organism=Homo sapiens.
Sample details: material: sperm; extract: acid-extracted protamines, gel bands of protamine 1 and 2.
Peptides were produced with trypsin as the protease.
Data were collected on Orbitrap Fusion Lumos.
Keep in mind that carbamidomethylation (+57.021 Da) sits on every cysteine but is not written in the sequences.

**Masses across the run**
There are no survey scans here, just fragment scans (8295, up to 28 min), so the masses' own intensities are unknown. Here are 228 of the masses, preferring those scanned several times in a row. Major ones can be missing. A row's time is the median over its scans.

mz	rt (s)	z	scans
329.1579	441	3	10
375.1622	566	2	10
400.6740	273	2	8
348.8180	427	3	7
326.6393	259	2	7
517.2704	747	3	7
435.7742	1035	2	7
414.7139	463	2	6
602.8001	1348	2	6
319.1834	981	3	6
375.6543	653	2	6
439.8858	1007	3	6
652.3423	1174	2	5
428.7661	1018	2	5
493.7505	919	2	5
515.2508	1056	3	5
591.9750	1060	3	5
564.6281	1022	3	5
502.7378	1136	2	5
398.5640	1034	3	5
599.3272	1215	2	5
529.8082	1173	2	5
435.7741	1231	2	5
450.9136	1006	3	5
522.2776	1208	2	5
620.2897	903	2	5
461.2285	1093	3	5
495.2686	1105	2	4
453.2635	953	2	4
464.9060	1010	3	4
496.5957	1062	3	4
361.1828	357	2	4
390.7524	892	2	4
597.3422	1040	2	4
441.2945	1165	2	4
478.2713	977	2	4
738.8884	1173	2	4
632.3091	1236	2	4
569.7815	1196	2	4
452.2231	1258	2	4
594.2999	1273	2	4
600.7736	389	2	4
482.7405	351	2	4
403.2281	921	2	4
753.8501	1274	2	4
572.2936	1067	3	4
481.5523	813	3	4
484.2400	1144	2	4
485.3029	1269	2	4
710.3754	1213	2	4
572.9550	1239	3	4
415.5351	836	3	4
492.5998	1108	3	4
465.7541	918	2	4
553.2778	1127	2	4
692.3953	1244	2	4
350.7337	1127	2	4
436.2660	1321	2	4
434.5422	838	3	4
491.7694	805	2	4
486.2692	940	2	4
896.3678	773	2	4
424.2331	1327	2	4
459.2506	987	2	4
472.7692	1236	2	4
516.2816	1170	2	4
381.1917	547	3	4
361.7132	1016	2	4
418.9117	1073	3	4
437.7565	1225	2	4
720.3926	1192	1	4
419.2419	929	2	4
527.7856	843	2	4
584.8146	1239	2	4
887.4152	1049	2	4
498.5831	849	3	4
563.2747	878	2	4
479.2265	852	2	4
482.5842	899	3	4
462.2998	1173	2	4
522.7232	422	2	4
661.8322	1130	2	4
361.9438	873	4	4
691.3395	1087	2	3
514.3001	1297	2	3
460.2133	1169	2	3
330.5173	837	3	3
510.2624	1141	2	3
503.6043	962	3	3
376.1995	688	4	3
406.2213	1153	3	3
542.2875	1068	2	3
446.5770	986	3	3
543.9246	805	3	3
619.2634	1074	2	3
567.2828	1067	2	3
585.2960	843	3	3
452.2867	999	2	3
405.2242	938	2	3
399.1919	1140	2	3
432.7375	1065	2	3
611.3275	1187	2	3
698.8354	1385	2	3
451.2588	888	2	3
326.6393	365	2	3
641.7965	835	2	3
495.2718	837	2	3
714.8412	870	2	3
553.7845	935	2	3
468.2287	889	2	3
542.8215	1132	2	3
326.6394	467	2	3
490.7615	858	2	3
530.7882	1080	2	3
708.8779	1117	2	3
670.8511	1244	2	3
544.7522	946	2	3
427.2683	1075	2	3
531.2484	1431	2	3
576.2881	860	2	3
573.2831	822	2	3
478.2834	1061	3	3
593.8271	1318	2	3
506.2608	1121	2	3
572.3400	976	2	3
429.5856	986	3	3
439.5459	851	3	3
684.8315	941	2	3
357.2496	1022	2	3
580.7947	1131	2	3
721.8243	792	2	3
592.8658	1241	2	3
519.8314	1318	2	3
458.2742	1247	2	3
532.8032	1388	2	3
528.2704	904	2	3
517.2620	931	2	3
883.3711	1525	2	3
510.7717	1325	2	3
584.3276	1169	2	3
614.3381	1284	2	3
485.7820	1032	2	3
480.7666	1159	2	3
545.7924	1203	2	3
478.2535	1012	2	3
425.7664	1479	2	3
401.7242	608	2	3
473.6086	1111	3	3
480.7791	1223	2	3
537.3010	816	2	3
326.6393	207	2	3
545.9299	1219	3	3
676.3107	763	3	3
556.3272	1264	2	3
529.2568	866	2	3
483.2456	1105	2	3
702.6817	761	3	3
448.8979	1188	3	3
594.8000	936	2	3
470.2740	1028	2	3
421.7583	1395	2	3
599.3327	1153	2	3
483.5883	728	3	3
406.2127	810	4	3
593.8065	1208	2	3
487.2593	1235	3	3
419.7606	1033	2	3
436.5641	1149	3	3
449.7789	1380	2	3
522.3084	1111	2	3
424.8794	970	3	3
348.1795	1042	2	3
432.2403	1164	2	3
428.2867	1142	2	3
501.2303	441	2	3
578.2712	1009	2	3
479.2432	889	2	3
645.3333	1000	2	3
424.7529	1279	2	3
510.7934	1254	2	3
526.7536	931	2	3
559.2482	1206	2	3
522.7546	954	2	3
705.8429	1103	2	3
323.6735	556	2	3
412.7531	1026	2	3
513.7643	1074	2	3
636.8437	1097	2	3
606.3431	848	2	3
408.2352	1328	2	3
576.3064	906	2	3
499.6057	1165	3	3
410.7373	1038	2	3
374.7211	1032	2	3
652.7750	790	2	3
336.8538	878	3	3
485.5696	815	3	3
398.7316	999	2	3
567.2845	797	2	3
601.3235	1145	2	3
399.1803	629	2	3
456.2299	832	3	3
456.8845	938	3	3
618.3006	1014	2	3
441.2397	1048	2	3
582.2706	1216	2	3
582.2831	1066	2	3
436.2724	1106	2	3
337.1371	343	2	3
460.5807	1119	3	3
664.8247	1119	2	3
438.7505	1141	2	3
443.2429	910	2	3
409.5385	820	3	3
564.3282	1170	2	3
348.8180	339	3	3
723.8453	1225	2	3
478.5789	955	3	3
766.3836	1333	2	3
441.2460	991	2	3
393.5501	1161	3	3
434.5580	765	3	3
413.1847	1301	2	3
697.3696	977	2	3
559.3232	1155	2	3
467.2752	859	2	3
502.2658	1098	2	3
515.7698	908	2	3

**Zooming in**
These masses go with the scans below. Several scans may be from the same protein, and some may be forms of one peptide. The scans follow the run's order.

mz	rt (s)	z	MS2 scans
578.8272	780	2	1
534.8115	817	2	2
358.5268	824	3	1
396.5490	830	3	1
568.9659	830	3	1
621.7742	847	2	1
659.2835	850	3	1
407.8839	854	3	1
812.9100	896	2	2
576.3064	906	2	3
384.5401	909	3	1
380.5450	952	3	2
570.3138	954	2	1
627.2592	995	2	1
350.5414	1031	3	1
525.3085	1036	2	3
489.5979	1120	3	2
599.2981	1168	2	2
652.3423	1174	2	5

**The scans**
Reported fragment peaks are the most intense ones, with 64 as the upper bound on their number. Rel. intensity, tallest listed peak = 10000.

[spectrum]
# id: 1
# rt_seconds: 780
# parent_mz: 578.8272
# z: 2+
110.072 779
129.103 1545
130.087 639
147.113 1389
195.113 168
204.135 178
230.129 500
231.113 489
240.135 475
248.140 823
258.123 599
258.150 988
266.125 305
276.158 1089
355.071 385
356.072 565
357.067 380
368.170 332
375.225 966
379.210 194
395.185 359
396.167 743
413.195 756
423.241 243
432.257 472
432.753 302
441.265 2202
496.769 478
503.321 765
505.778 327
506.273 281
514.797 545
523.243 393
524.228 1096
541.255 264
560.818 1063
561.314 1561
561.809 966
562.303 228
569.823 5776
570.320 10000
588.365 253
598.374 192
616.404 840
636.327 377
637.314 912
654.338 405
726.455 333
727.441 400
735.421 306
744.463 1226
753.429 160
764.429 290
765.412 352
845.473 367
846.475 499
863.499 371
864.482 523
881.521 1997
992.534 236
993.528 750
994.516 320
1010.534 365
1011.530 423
Sequences that fit:
#1 QFHQIKVEK	99%
Source protein: Calcium-binding tyrosine phosphorylation-regulated protein (CABYR, O75952)
Ions assigned:
110.072	immonium H
129.103	y1-18
130.087	y1-17
147.113	y1
248.140	a2
258.123	b2-18
266.125	int(HQ)
276.158	y2
375.225	y3
379.210	int(HQI)
395.185	b3-18
396.167	b3-17
413.195	b3
432.257	y7-18^2
432.753	y7-17^2
441.265	y7^2
496.769	b8-18^2
503.321	y4
505.778	b8^2
514.797	y8^2
523.243	b4-18
524.228	b4-17
541.255	b4
569.823	p-18^2
570.320	p-17^2
616.404	y5
636.327	b5-18
637.314	b5-17
654.338	b5
726.455	y6-18
727.441	y6-17
744.463	y6
764.429	b6-18
765.412	b6-17
863.499	b7-18
864.482	b7-17
881.521	y7
992.534	b8-18
993.528	b8-17

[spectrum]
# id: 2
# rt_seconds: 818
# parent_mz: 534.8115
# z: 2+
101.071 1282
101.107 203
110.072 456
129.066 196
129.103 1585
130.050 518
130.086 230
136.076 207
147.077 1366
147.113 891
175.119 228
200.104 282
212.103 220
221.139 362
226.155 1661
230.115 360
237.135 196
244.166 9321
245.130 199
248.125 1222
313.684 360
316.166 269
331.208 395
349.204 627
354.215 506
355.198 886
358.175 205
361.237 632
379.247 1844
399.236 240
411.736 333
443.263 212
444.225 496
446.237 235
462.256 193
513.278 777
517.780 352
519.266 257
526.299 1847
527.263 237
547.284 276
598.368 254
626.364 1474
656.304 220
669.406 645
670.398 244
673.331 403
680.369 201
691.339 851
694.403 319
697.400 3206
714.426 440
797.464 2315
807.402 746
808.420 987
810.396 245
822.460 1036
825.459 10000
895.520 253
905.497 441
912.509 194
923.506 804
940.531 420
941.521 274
Sequences that fit:
#1 RLENLAQPK	99%
Source protein: Sperm microtubule associated protein 2-like (SPMAP2L, P0DJG4)
Ions assigned:
101.071	immonium Q
101.107	immonium K
129.103	y1-18
130.086	y1-17
147.113	y1
200.104	int(AQ)
226.155	y2-18
244.166	y2
313.684	b5^2
349.204	b6^2
354.215	y3-18
355.198	y3-17
399.236	b3
443.263	y4
513.278	b4
526.299	p-17^2
598.368	a5
626.364	b5
669.406	a6
680.369	b6-17
697.400	b6
797.464	a7
825.459	b7
912.509	y8

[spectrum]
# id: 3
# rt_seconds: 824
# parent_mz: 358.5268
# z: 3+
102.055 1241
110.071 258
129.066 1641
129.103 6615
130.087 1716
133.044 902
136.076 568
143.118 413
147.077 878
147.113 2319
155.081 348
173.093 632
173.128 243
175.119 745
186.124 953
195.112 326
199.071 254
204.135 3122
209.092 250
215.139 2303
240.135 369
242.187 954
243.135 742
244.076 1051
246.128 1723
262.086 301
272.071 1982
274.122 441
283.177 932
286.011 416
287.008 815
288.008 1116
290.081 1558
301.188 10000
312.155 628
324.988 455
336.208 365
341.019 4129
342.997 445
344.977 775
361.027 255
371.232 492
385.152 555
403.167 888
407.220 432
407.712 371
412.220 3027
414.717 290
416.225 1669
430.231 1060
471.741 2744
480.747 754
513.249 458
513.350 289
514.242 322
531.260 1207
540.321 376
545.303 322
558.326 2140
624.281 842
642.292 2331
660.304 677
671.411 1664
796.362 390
Sequences that fit:
#1 LECLKEPGK	99%
Source protein: Calcium-binding tyrosine phosphorylation-regulated protein (CABYR, O75952)
Ions assigned:
102.055	immonium E
129.103	y1-18
130.087	y1-17
133.044	immonium C(cam)
147.113	y1
155.081	int(PG)
186.124	y2-18
204.135	y2
215.139	a2
242.187	int(LK)
243.135	b2
246.128	int(CL-28)
262.086	int(EC-28)
272.071	int(EC-18)
274.122	int(CL)
283.177	y3-18
290.081	int(EC)
301.188	y3
336.208	y6^2
371.232	int(LKE)
385.152	b3-18
403.167	b3
407.220	y7-18^2
407.712	y7-17^2
412.220	y4-18
416.225	y7^2
430.231	y4
471.741	y8-18^2
480.747	y8^2
531.260	int(ECLK)
540.321	y5-18
558.326	y5
671.411	y6

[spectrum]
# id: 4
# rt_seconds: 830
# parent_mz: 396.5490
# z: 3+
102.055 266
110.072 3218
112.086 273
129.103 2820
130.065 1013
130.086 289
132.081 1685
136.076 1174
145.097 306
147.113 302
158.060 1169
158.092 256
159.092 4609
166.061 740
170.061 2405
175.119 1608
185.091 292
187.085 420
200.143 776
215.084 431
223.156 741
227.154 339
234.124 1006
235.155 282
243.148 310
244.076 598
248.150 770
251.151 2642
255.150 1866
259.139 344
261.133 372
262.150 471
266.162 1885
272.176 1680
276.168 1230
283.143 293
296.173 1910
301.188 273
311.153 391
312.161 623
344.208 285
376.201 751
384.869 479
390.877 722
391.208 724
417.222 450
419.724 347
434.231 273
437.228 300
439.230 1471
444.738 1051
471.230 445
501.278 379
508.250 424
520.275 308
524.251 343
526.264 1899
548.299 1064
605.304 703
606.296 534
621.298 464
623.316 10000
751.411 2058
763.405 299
Sequences that fit:
#1 WLHKPSYTR	99%
Source protein: Ciliary microtubule inner protein 2C (CIMIP2C, A6NJV1)
Ions assigned:
110.072	immonium H
112.086	immonium R-17
136.076	immonium Y
158.092	y1-17
159.092	immonium W
175.119	y1
185.091	int(PS)
223.156	int(LH-28)
251.151	int(LH)
259.139	y2-17
266.162	int(HK)
272.176	a2
276.168	y2
312.161	y5^2
390.877	p-17^3
391.208	p-17^3 isotope
437.228	b3
439.230	y3
444.738	y7^2
501.278	y8^2
508.250	y4-18
526.264	y4
548.299	b4-17
605.304	y5-18
623.316	y5
751.411	y6

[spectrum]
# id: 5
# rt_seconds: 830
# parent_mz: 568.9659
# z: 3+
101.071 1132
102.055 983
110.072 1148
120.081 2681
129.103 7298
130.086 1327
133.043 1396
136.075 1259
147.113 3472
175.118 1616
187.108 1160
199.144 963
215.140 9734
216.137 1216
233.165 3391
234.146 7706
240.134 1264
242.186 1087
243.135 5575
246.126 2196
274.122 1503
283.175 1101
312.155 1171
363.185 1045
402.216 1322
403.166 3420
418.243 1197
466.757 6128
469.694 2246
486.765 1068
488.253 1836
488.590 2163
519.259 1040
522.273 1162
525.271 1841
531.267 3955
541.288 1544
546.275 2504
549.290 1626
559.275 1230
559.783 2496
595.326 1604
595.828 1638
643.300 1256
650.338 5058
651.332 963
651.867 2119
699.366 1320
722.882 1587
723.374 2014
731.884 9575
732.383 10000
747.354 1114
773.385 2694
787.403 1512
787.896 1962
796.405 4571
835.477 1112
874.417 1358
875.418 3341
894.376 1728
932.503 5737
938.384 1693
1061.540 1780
Relative to scan 3, the neutral mass is about 631.32 Da heavier. Shared peaks include that scan's b2, b3 and y1. Shifted by that mass, divided by the ion's charge: that scan's y3 to 932.503 (y9 here), y4 to 1061.540 (y10 here), y6^2 to 651.867 (y12^2 here), y7^2 to 731.884 (y13^2 here), y8^2 to 796.405 (y14^2 here).
Sequences that fit:
#1 LECLKEPGKTSVESK	99%
Source protein: Calcium-binding tyrosine phosphorylation-regulated protein (CABYR, O75952)
Ions assigned:
102.055	immonium E
129.103	y1-18
130.086	y1-17
133.043	immonium C(cam)
147.113	y1
187.108	int(SV)
215.140	a2
216.137	y2-18
234.146	y2
242.186	int(LK)
243.135	b2
246.126	int(CL-28)
274.122	int(CL)
283.175	int(PGK)
363.185	y3
402.216	int(CLK)
403.166	b3
466.757	y9^2
522.273	y10-18^2
549.290	y5
595.326	y11^2
595.828	y11^2 isotope
650.338	y6
651.867	y12^2
722.882	y13-18^2
723.374	y13-17^2
731.884	y13^2
732.383	y13^2 isotope
773.385	b6
787.403	y14-18^2
787.896	y14-17^2
796.405	y14^2
932.503	y9
1061.540	y10

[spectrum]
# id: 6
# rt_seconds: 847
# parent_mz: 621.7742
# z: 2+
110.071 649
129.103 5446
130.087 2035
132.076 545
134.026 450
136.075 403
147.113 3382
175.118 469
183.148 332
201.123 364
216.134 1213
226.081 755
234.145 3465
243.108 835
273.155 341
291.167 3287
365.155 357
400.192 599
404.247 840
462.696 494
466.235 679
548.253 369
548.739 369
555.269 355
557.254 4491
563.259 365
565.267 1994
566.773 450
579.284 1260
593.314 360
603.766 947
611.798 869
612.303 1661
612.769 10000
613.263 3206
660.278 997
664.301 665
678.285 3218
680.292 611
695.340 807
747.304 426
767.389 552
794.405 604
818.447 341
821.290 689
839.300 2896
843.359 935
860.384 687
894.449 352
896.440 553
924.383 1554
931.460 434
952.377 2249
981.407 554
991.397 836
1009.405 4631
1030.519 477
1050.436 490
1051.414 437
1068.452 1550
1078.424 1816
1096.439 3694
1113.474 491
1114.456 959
Sequences that fit: no reliable match

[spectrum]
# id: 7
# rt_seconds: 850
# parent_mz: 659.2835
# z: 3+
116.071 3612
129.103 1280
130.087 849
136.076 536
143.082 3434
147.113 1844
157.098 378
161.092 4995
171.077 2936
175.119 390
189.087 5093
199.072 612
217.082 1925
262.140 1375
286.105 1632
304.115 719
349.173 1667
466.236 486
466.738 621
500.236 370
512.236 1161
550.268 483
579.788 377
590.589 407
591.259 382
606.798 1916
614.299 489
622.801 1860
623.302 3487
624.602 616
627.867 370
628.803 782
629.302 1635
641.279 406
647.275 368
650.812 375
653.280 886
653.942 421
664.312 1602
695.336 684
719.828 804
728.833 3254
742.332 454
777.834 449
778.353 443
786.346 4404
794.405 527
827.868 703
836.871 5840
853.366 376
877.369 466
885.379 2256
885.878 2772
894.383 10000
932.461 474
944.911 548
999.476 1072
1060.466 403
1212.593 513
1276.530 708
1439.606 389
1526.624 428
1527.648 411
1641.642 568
Sequences that fit:
#1 STDTDEDNVTRTEYSDK	99%
Source protein: Calcium-binding tyrosine phosphorylation-regulated protein (CABYR, O75952)
Ions assigned:
129.103	y1-18
130.087	y1-17
136.076	immonium Y
147.113	y1
161.092	a2
171.077	b2-18
189.087	b2
199.072	int(TD-18)
217.082	int(TD)
262.140	y2
286.105	b3-18
304.115	b3
349.173	y3
512.236	y4
606.798	y10^2
641.279	y5
653.280	p-18^3
664.312	y11^2
719.828	y12-18^2
728.833	y12^2
742.332	y6
777.834	y13-17^2
786.346	y13^2
827.868	y14-18^2
836.871	y14^2
885.379	y15-18^2
885.878	y15-17^2
894.383	y15^2
944.911	y16^2
999.476	y8
1212.593	y10

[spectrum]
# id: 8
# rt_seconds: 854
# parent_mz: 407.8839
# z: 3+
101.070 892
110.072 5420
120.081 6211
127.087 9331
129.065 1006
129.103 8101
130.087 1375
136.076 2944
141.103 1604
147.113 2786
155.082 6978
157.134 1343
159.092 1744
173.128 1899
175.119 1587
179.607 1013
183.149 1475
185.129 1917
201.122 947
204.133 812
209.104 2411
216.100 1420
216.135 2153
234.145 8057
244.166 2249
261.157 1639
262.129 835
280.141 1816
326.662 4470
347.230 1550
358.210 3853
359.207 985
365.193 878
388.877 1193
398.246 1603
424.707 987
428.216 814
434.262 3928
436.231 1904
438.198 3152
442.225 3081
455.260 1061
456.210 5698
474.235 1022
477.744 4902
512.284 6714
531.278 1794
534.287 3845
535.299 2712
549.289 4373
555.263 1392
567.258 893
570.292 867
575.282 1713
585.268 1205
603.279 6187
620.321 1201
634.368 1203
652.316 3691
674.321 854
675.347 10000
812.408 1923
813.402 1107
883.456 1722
Sequences that fit:
#1 GPIAAHYGGPGPK	99%
Source protein: Ciliary microtubule associated protein 1B (CIMAP1B, A8MYP8)
Ions assigned:
110.072	immonium H
127.087	a2
129.103	y1-18
130.087	y1-17
136.076	immonium Y
147.113	y1
155.082	b2
244.166	y2
280.141	int(AAH)
388.877	y12^3
442.225	y9^2
455.260	y5
477.744	y10^2
512.284	y6
534.287	y11^2
675.347	y7
812.408	y8

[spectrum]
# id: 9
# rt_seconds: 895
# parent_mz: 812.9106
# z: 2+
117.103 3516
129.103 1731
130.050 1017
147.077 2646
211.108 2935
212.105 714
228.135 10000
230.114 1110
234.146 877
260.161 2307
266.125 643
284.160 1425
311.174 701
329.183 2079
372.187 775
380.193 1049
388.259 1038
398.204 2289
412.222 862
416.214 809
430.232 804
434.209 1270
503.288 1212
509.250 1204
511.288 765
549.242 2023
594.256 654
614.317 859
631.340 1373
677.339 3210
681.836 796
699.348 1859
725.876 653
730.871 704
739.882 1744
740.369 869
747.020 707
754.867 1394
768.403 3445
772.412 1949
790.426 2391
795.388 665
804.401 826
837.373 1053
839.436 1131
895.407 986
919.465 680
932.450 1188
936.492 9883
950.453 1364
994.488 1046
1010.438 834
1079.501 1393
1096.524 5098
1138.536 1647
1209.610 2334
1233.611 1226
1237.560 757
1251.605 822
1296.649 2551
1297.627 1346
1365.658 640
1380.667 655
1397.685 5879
Sequences that fit: unknown

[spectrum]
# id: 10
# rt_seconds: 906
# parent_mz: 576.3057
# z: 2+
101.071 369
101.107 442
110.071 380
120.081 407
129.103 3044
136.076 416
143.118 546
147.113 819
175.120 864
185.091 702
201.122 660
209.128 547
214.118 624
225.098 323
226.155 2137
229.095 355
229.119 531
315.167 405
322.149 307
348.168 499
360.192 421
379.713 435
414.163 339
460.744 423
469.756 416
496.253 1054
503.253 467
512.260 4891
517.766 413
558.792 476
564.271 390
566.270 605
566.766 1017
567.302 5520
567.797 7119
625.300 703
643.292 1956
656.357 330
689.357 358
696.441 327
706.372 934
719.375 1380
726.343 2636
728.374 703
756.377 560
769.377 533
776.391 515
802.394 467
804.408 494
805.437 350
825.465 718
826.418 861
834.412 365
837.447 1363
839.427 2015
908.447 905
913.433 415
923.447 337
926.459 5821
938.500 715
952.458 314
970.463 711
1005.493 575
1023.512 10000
Sequences that fit:
#1 KPSLTESSFR	99%
Source protein: Protein SPATA31F1 (SPATA31F1, Q6ZU69)
Ions assigned:
101.107	a1
120.081	immonium F
175.120	y1
185.091	int(PS)
201.122	int(SL)
209.128	b2-17
226.155	b2
496.253	y4
503.253	y9-18^2
512.260	y9^2
567.302	p-18^2
567.797	p-17^2
625.300	y5
656.357	b6
726.343	y6
839.427	y7
908.447	y8-18
926.459	y8
1005.493	y9-18
1023.512	y9

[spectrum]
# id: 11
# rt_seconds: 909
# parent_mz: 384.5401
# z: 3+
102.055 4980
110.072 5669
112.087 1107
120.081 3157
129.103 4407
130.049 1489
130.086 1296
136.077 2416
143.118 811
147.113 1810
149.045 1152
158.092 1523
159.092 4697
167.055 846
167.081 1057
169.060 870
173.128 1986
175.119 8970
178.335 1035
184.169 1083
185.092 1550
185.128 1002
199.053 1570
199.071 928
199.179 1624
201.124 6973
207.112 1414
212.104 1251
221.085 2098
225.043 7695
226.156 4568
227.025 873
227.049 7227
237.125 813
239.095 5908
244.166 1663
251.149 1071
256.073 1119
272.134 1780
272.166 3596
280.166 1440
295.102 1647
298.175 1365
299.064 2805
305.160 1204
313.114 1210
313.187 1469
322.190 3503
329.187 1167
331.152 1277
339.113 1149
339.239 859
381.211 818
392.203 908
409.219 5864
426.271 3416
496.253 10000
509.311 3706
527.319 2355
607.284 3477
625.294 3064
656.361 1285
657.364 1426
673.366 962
The same neutral mass as scan 10, in a different charge state and at about the same time. The peaks in common include that scan's b2, b6, y1, y4 and y5.
Sequences that fit:
#1 KPSLTESSFR	99%
Source protein: Protein SPATA31F1 (SPATA31F1, Q6ZU69)
Ions assigned:
102.055	immonium E
112.087	immonium R-17
120.081	immonium F
158.092	y1-17
175.119	y1
226.156	b2
280.166	int(PSL-18)
298.175	int(PSL)
305.160	y2-17
313.187	b3
322.190	y2
409.219	y3
426.271	b4
496.253	y4
509.311	b5-18
527.319	b5
607.284	y5-18
625.294	y5
656.361	b6

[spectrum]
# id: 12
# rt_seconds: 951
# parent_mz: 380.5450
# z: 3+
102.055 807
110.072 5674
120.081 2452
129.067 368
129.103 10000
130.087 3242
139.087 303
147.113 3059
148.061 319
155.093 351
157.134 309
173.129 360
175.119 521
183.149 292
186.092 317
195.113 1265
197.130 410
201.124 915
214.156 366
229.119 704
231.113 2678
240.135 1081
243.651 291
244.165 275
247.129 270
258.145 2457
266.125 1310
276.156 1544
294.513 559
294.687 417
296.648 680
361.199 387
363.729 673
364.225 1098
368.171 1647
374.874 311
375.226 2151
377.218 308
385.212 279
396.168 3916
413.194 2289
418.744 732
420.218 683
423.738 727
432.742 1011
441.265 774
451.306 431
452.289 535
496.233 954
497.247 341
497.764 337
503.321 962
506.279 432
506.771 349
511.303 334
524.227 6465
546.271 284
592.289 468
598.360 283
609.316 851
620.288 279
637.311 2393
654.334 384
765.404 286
Compared with scan 1, the neutral mass is about 17.03 Da lighter. Shared peaks include scan 1's y1, y2, y3, y4 and y7^2. Shifted by that mass: scan 1's b3 to 396.168, b4 to 524.227, b5 to 637.311.
Sequences that fit:
#1 (-17.03)-QFHQIKVEK	99%
Source protein: Calcium-binding tyrosine phosphorylation-regulated protein (CABYR, O75952)
Ions assigned:
102.055	immonium E
110.072	immonium H
120.081	immonium F
129.103	y1-18
130.087	y1-17
147.113	y1
201.124	int(VE-28)
229.119	int(VE)
231.113	a2
243.651	y4-17^2
258.145	y2-18
266.125	int(HQ)
276.156	y2
294.513	y7^3
363.729	y6-18^2
364.225	y6-17^2
368.171	a3
374.874	p-17^3
375.226	y3
396.168	b3
413.194	int(FHQ)
423.738	b7-18^2
432.742	b7^2
441.265	y7^2
496.233	a4
503.321	y4
524.227	b4
609.316	a5
620.288	b5-17
637.311	b5
765.404	b6

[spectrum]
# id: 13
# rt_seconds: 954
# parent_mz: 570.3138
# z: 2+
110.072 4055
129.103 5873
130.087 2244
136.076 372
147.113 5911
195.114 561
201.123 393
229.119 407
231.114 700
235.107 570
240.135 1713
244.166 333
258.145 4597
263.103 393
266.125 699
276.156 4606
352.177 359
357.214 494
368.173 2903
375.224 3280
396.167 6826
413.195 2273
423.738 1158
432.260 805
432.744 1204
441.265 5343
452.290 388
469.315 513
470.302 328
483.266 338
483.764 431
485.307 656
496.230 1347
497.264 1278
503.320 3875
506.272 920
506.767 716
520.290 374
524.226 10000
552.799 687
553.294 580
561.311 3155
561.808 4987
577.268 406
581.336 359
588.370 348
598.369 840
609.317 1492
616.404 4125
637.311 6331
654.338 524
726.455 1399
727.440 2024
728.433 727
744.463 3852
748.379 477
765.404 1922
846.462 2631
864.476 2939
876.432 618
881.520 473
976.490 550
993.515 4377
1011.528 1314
The same neutral mass as scan 12, in a different charge state and at about the same time. The peaks in common include that scan's b5, b6, b7^2, y1, y2, y3, y4 and y7^2.
Sequences that fit:
#1 (-17.03)-QFHQIKVEK	99%
Source protein: Calcium-binding tyrosine phosphorylation-regulated protein (CABYR, O75952)
Ions assigned:
110.072	immonium H
129.103	y1-18
130.087	y1-17
147.113	y1
201.123	int(VE-28)
229.119	int(VE)
231.114	a2
258.145	y2-18
266.125	int(HQ)
276.156	y2
357.214	y3-18
368.173	a3
375.224	y3
396.167	b3
413.195	int(FHQ)
423.738	b7-18^2
432.260	y7-18^2
432.744	b7^2
441.265	y7^2
469.315	int(QIKV)
470.302	int(IKVE)
485.307	y4-18
496.230	a4
497.264	b8^2
503.320	y4
524.226	b4
561.311	p-18^2
609.317	a5
616.404	y5
637.311	b5
726.455	y6-18
727.440	y6-17
744.463	y6
748.379	b6-17
765.404	b6
846.462	b7-18
864.476	b7
881.520	y7
976.490	b8-17
993.515	b8

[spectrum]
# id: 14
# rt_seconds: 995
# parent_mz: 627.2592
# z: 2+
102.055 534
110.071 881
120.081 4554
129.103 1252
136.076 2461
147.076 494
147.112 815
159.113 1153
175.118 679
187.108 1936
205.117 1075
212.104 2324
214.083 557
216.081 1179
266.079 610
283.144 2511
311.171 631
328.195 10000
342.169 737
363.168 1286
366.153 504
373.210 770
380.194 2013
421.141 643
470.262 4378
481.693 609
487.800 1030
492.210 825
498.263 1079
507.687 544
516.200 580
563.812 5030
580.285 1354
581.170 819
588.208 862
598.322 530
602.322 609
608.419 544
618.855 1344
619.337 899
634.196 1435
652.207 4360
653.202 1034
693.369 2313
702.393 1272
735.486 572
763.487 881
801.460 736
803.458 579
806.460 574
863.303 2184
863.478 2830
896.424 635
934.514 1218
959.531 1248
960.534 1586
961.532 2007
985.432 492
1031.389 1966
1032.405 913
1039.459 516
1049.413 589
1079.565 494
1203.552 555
Sequences that fit: no confident match

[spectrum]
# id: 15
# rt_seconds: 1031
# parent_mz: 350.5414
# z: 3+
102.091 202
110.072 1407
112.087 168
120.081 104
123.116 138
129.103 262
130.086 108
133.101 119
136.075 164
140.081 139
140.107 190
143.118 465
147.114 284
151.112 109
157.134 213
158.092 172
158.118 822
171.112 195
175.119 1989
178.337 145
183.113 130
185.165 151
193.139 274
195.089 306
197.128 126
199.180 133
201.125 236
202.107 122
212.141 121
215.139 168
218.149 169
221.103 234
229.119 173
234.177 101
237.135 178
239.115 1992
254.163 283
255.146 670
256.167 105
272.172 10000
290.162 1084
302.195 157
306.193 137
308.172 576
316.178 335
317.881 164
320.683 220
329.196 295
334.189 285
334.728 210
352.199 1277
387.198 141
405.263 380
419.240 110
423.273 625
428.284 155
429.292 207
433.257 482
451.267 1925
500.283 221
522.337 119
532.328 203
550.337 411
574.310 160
Sequences that fit:
#1 HTLVVLDPR	99%
Source protein: Protein-glutamine gamma-glutamyltransferase 4 (TGM4, P49221)
Ions assigned:
110.072	immonium H
112.087	immonium R-17
158.092	y1-17
175.119	y1
197.128	int(TL-18)
201.125	int(LD-28)
215.139	int(TL)
221.103	b2-18
229.119	int(LD)
239.115	b2
254.163	y2-18
255.146	y2-17
272.172	y2
334.189	b3-18
352.199	b3
387.198	y3
423.273	a4
433.257	b4-18
451.267	b4
500.283	y4
532.328	b5-18
550.337	b5

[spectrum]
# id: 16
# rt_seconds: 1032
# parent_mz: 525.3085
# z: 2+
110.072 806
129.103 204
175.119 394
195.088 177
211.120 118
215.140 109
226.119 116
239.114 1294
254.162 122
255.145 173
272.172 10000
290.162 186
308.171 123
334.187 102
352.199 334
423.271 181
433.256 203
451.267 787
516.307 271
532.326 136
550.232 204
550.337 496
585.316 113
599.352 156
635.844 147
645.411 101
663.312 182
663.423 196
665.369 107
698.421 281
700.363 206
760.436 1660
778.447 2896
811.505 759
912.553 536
Same neutral mass as scan 15, at another charge and at about the same time. Shared peaks include that scan's b2, b3, b4, b5, y1 and y2.
Sequences that fit:
#1 HTLVVLDPR	99%
Source protein: Protein-glutamine gamma-glutamyltransferase 4 (TGM4, P49221)
Ions assigned:
110.072	immonium H
175.119	y1
211.120	a2
215.140	int(TL)
239.114	b2
254.162	y2-18
255.145	y2-17
272.172	y2
334.187	b3-18
352.199	b3
423.271	a4
433.256	b4-18
451.267	b4
516.307	p-18^2
532.326	b5-18
550.337	b5
599.352	y5
645.411	b6-18
663.423	b6
698.421	y6
760.436	b7-18
778.447	b7
811.505	y7
912.553	y8

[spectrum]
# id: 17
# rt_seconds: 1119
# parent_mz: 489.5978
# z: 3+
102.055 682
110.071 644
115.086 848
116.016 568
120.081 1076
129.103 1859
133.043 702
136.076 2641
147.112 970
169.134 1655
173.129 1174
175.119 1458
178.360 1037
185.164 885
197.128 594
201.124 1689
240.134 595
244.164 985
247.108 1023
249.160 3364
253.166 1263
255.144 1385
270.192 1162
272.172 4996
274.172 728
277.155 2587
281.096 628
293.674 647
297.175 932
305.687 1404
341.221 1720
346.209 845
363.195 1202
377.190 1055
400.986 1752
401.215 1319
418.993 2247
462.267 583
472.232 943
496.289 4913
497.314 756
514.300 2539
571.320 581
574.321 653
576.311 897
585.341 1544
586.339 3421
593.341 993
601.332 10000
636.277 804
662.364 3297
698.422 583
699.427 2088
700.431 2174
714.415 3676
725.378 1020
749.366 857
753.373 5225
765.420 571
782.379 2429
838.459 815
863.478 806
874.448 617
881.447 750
Sequences that fit:
#1 LRPEPCISLEPR	99%
Source protein: Keratinocyte proline-rich protein (KPRP, Q5T749) (or a close relative), a common contaminant
Ions assigned:
102.055	immonium E
133.043	immonium C(cam)
173.129	int(IS-28)
175.119	y1
201.124	int(IS)
240.134	b4-17^2
253.166	b2-17
255.144	y2-17
270.192	b2
272.172	y2
297.175	b5^2
377.190	b6^2
401.215	y3
496.289	b4
514.300	y4
576.311	b5-17
593.341	b5
601.332	y5
714.415	y6
725.378	a6
753.373	b6
874.448	y7

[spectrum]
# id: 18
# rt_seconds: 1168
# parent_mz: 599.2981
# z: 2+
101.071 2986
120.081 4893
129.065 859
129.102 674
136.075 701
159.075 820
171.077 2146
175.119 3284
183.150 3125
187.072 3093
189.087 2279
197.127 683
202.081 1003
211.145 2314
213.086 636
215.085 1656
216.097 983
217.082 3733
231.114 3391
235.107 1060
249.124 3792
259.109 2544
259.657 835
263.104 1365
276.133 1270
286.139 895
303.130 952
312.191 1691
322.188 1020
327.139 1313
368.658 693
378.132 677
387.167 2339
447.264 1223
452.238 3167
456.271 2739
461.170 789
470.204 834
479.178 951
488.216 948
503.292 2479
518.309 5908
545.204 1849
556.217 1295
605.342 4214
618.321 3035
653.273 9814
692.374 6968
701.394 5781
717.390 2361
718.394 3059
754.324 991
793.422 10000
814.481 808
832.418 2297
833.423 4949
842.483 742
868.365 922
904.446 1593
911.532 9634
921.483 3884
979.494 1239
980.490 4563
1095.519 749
Sequences that fit:
#1 EFQTSSPVFR	99%
Source protein: Protein-glutamine gamma-glutamyltransferase 4 (TGM4, P49221)
Ions assigned:
101.071	immonium Q
120.081	immonium F
175.119	y1
249.124	a2
259.109	b2-18
322.188	y2
387.167	b3-18
452.238	y8-18^2
488.216	b4-18
518.309	y4
605.342	y5
692.374	y6
793.422	y7
904.446	y8-17
921.483	y8

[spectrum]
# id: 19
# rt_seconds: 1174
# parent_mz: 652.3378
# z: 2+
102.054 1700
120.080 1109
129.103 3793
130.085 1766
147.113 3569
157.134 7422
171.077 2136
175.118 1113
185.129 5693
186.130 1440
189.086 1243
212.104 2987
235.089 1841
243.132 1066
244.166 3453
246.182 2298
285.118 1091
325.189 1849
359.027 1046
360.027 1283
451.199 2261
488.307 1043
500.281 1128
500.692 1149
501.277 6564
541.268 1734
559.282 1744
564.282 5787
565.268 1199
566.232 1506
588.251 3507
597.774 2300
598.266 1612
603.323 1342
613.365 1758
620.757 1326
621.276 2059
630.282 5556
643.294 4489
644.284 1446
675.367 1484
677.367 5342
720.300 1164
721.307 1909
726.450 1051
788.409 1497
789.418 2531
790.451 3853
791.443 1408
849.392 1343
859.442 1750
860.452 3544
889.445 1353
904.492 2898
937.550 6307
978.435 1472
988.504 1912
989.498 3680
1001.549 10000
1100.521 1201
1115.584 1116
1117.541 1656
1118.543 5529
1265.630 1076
Sequences that fit:
#1 STNPNLLLM(+15.99)ER	99%
Source protein: Ciliary microtubule inner protein 2C (CIMIP2C, A6NJV1)
Ions assigned:
102.054	immonium E
171.077	b2-18
175.118	y1
189.086	b2
285.118	b3-18
325.189	int(PNL)
451.199	y3
500.281	y4-64
501.277	y8^2
564.282	y4
613.365	y5-64
677.367	y5
726.450	y6-64
790.451	y6
904.492	y7
937.550	y8-64
1001.549	y8
1115.584	y9

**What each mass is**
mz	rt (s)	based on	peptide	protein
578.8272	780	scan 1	QFHQIKVEK	CABYR
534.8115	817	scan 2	RLENLAQPK	SPMAP2L
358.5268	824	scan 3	LECLKEPGK	CABYR
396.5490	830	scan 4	WLHKPSYTR	CIMIP2C
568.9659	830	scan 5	LECLKEPGKTSVESK	CABYR
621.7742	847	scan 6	not assigned	-
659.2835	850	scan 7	STDTDEDNVTRTEYSDK	CABYR
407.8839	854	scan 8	GPIAAHYGGPGPK	CIMAP1B
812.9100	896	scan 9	not assigned	-
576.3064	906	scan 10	KPSLTESSFR	SPATA31F1
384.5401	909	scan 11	KPSLTESSFR	SPATA31F1
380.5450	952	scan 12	(-17.03)-QFHQIKVEK	CABYR
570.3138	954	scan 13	(-17.03)-QFHQIKVEK	CABYR
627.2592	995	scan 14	not assigned	-
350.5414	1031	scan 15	HTLVVLDPR	TGM4
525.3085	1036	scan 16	HTLVVLDPR	TGM4
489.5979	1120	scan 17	LRPEPCISLEPR	KPRP (or a close relative), a contaminant
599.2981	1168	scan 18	EFQTSSPVFR	TGM4
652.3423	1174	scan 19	STNPNLLLM(+15.99)ER	CIMIP2C

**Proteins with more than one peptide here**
- Scans 1, 3, 5, 7, 12 and 13: 4 peptides of Calcium-binding tyrosine phosphorylation-regulated protein (CABYR, O75952). These scans cover residues 61-69, 80-94 and 102-118 of its 493 residues.
- Scans 4 and 19: 2 peptides of Ciliary microtubule inner protein 2C (CIMIP2C, A6NJV1). These scans cover residues 75-85 and 92-100 of its 201 residues.
- Scans 15, 16 and 18: 2 peptides of Protein-glutamine gamma-glutamyltransferase 4 (TGM4, P49221). These scans cover residues 28-37 and 73-81 of its 684 residues.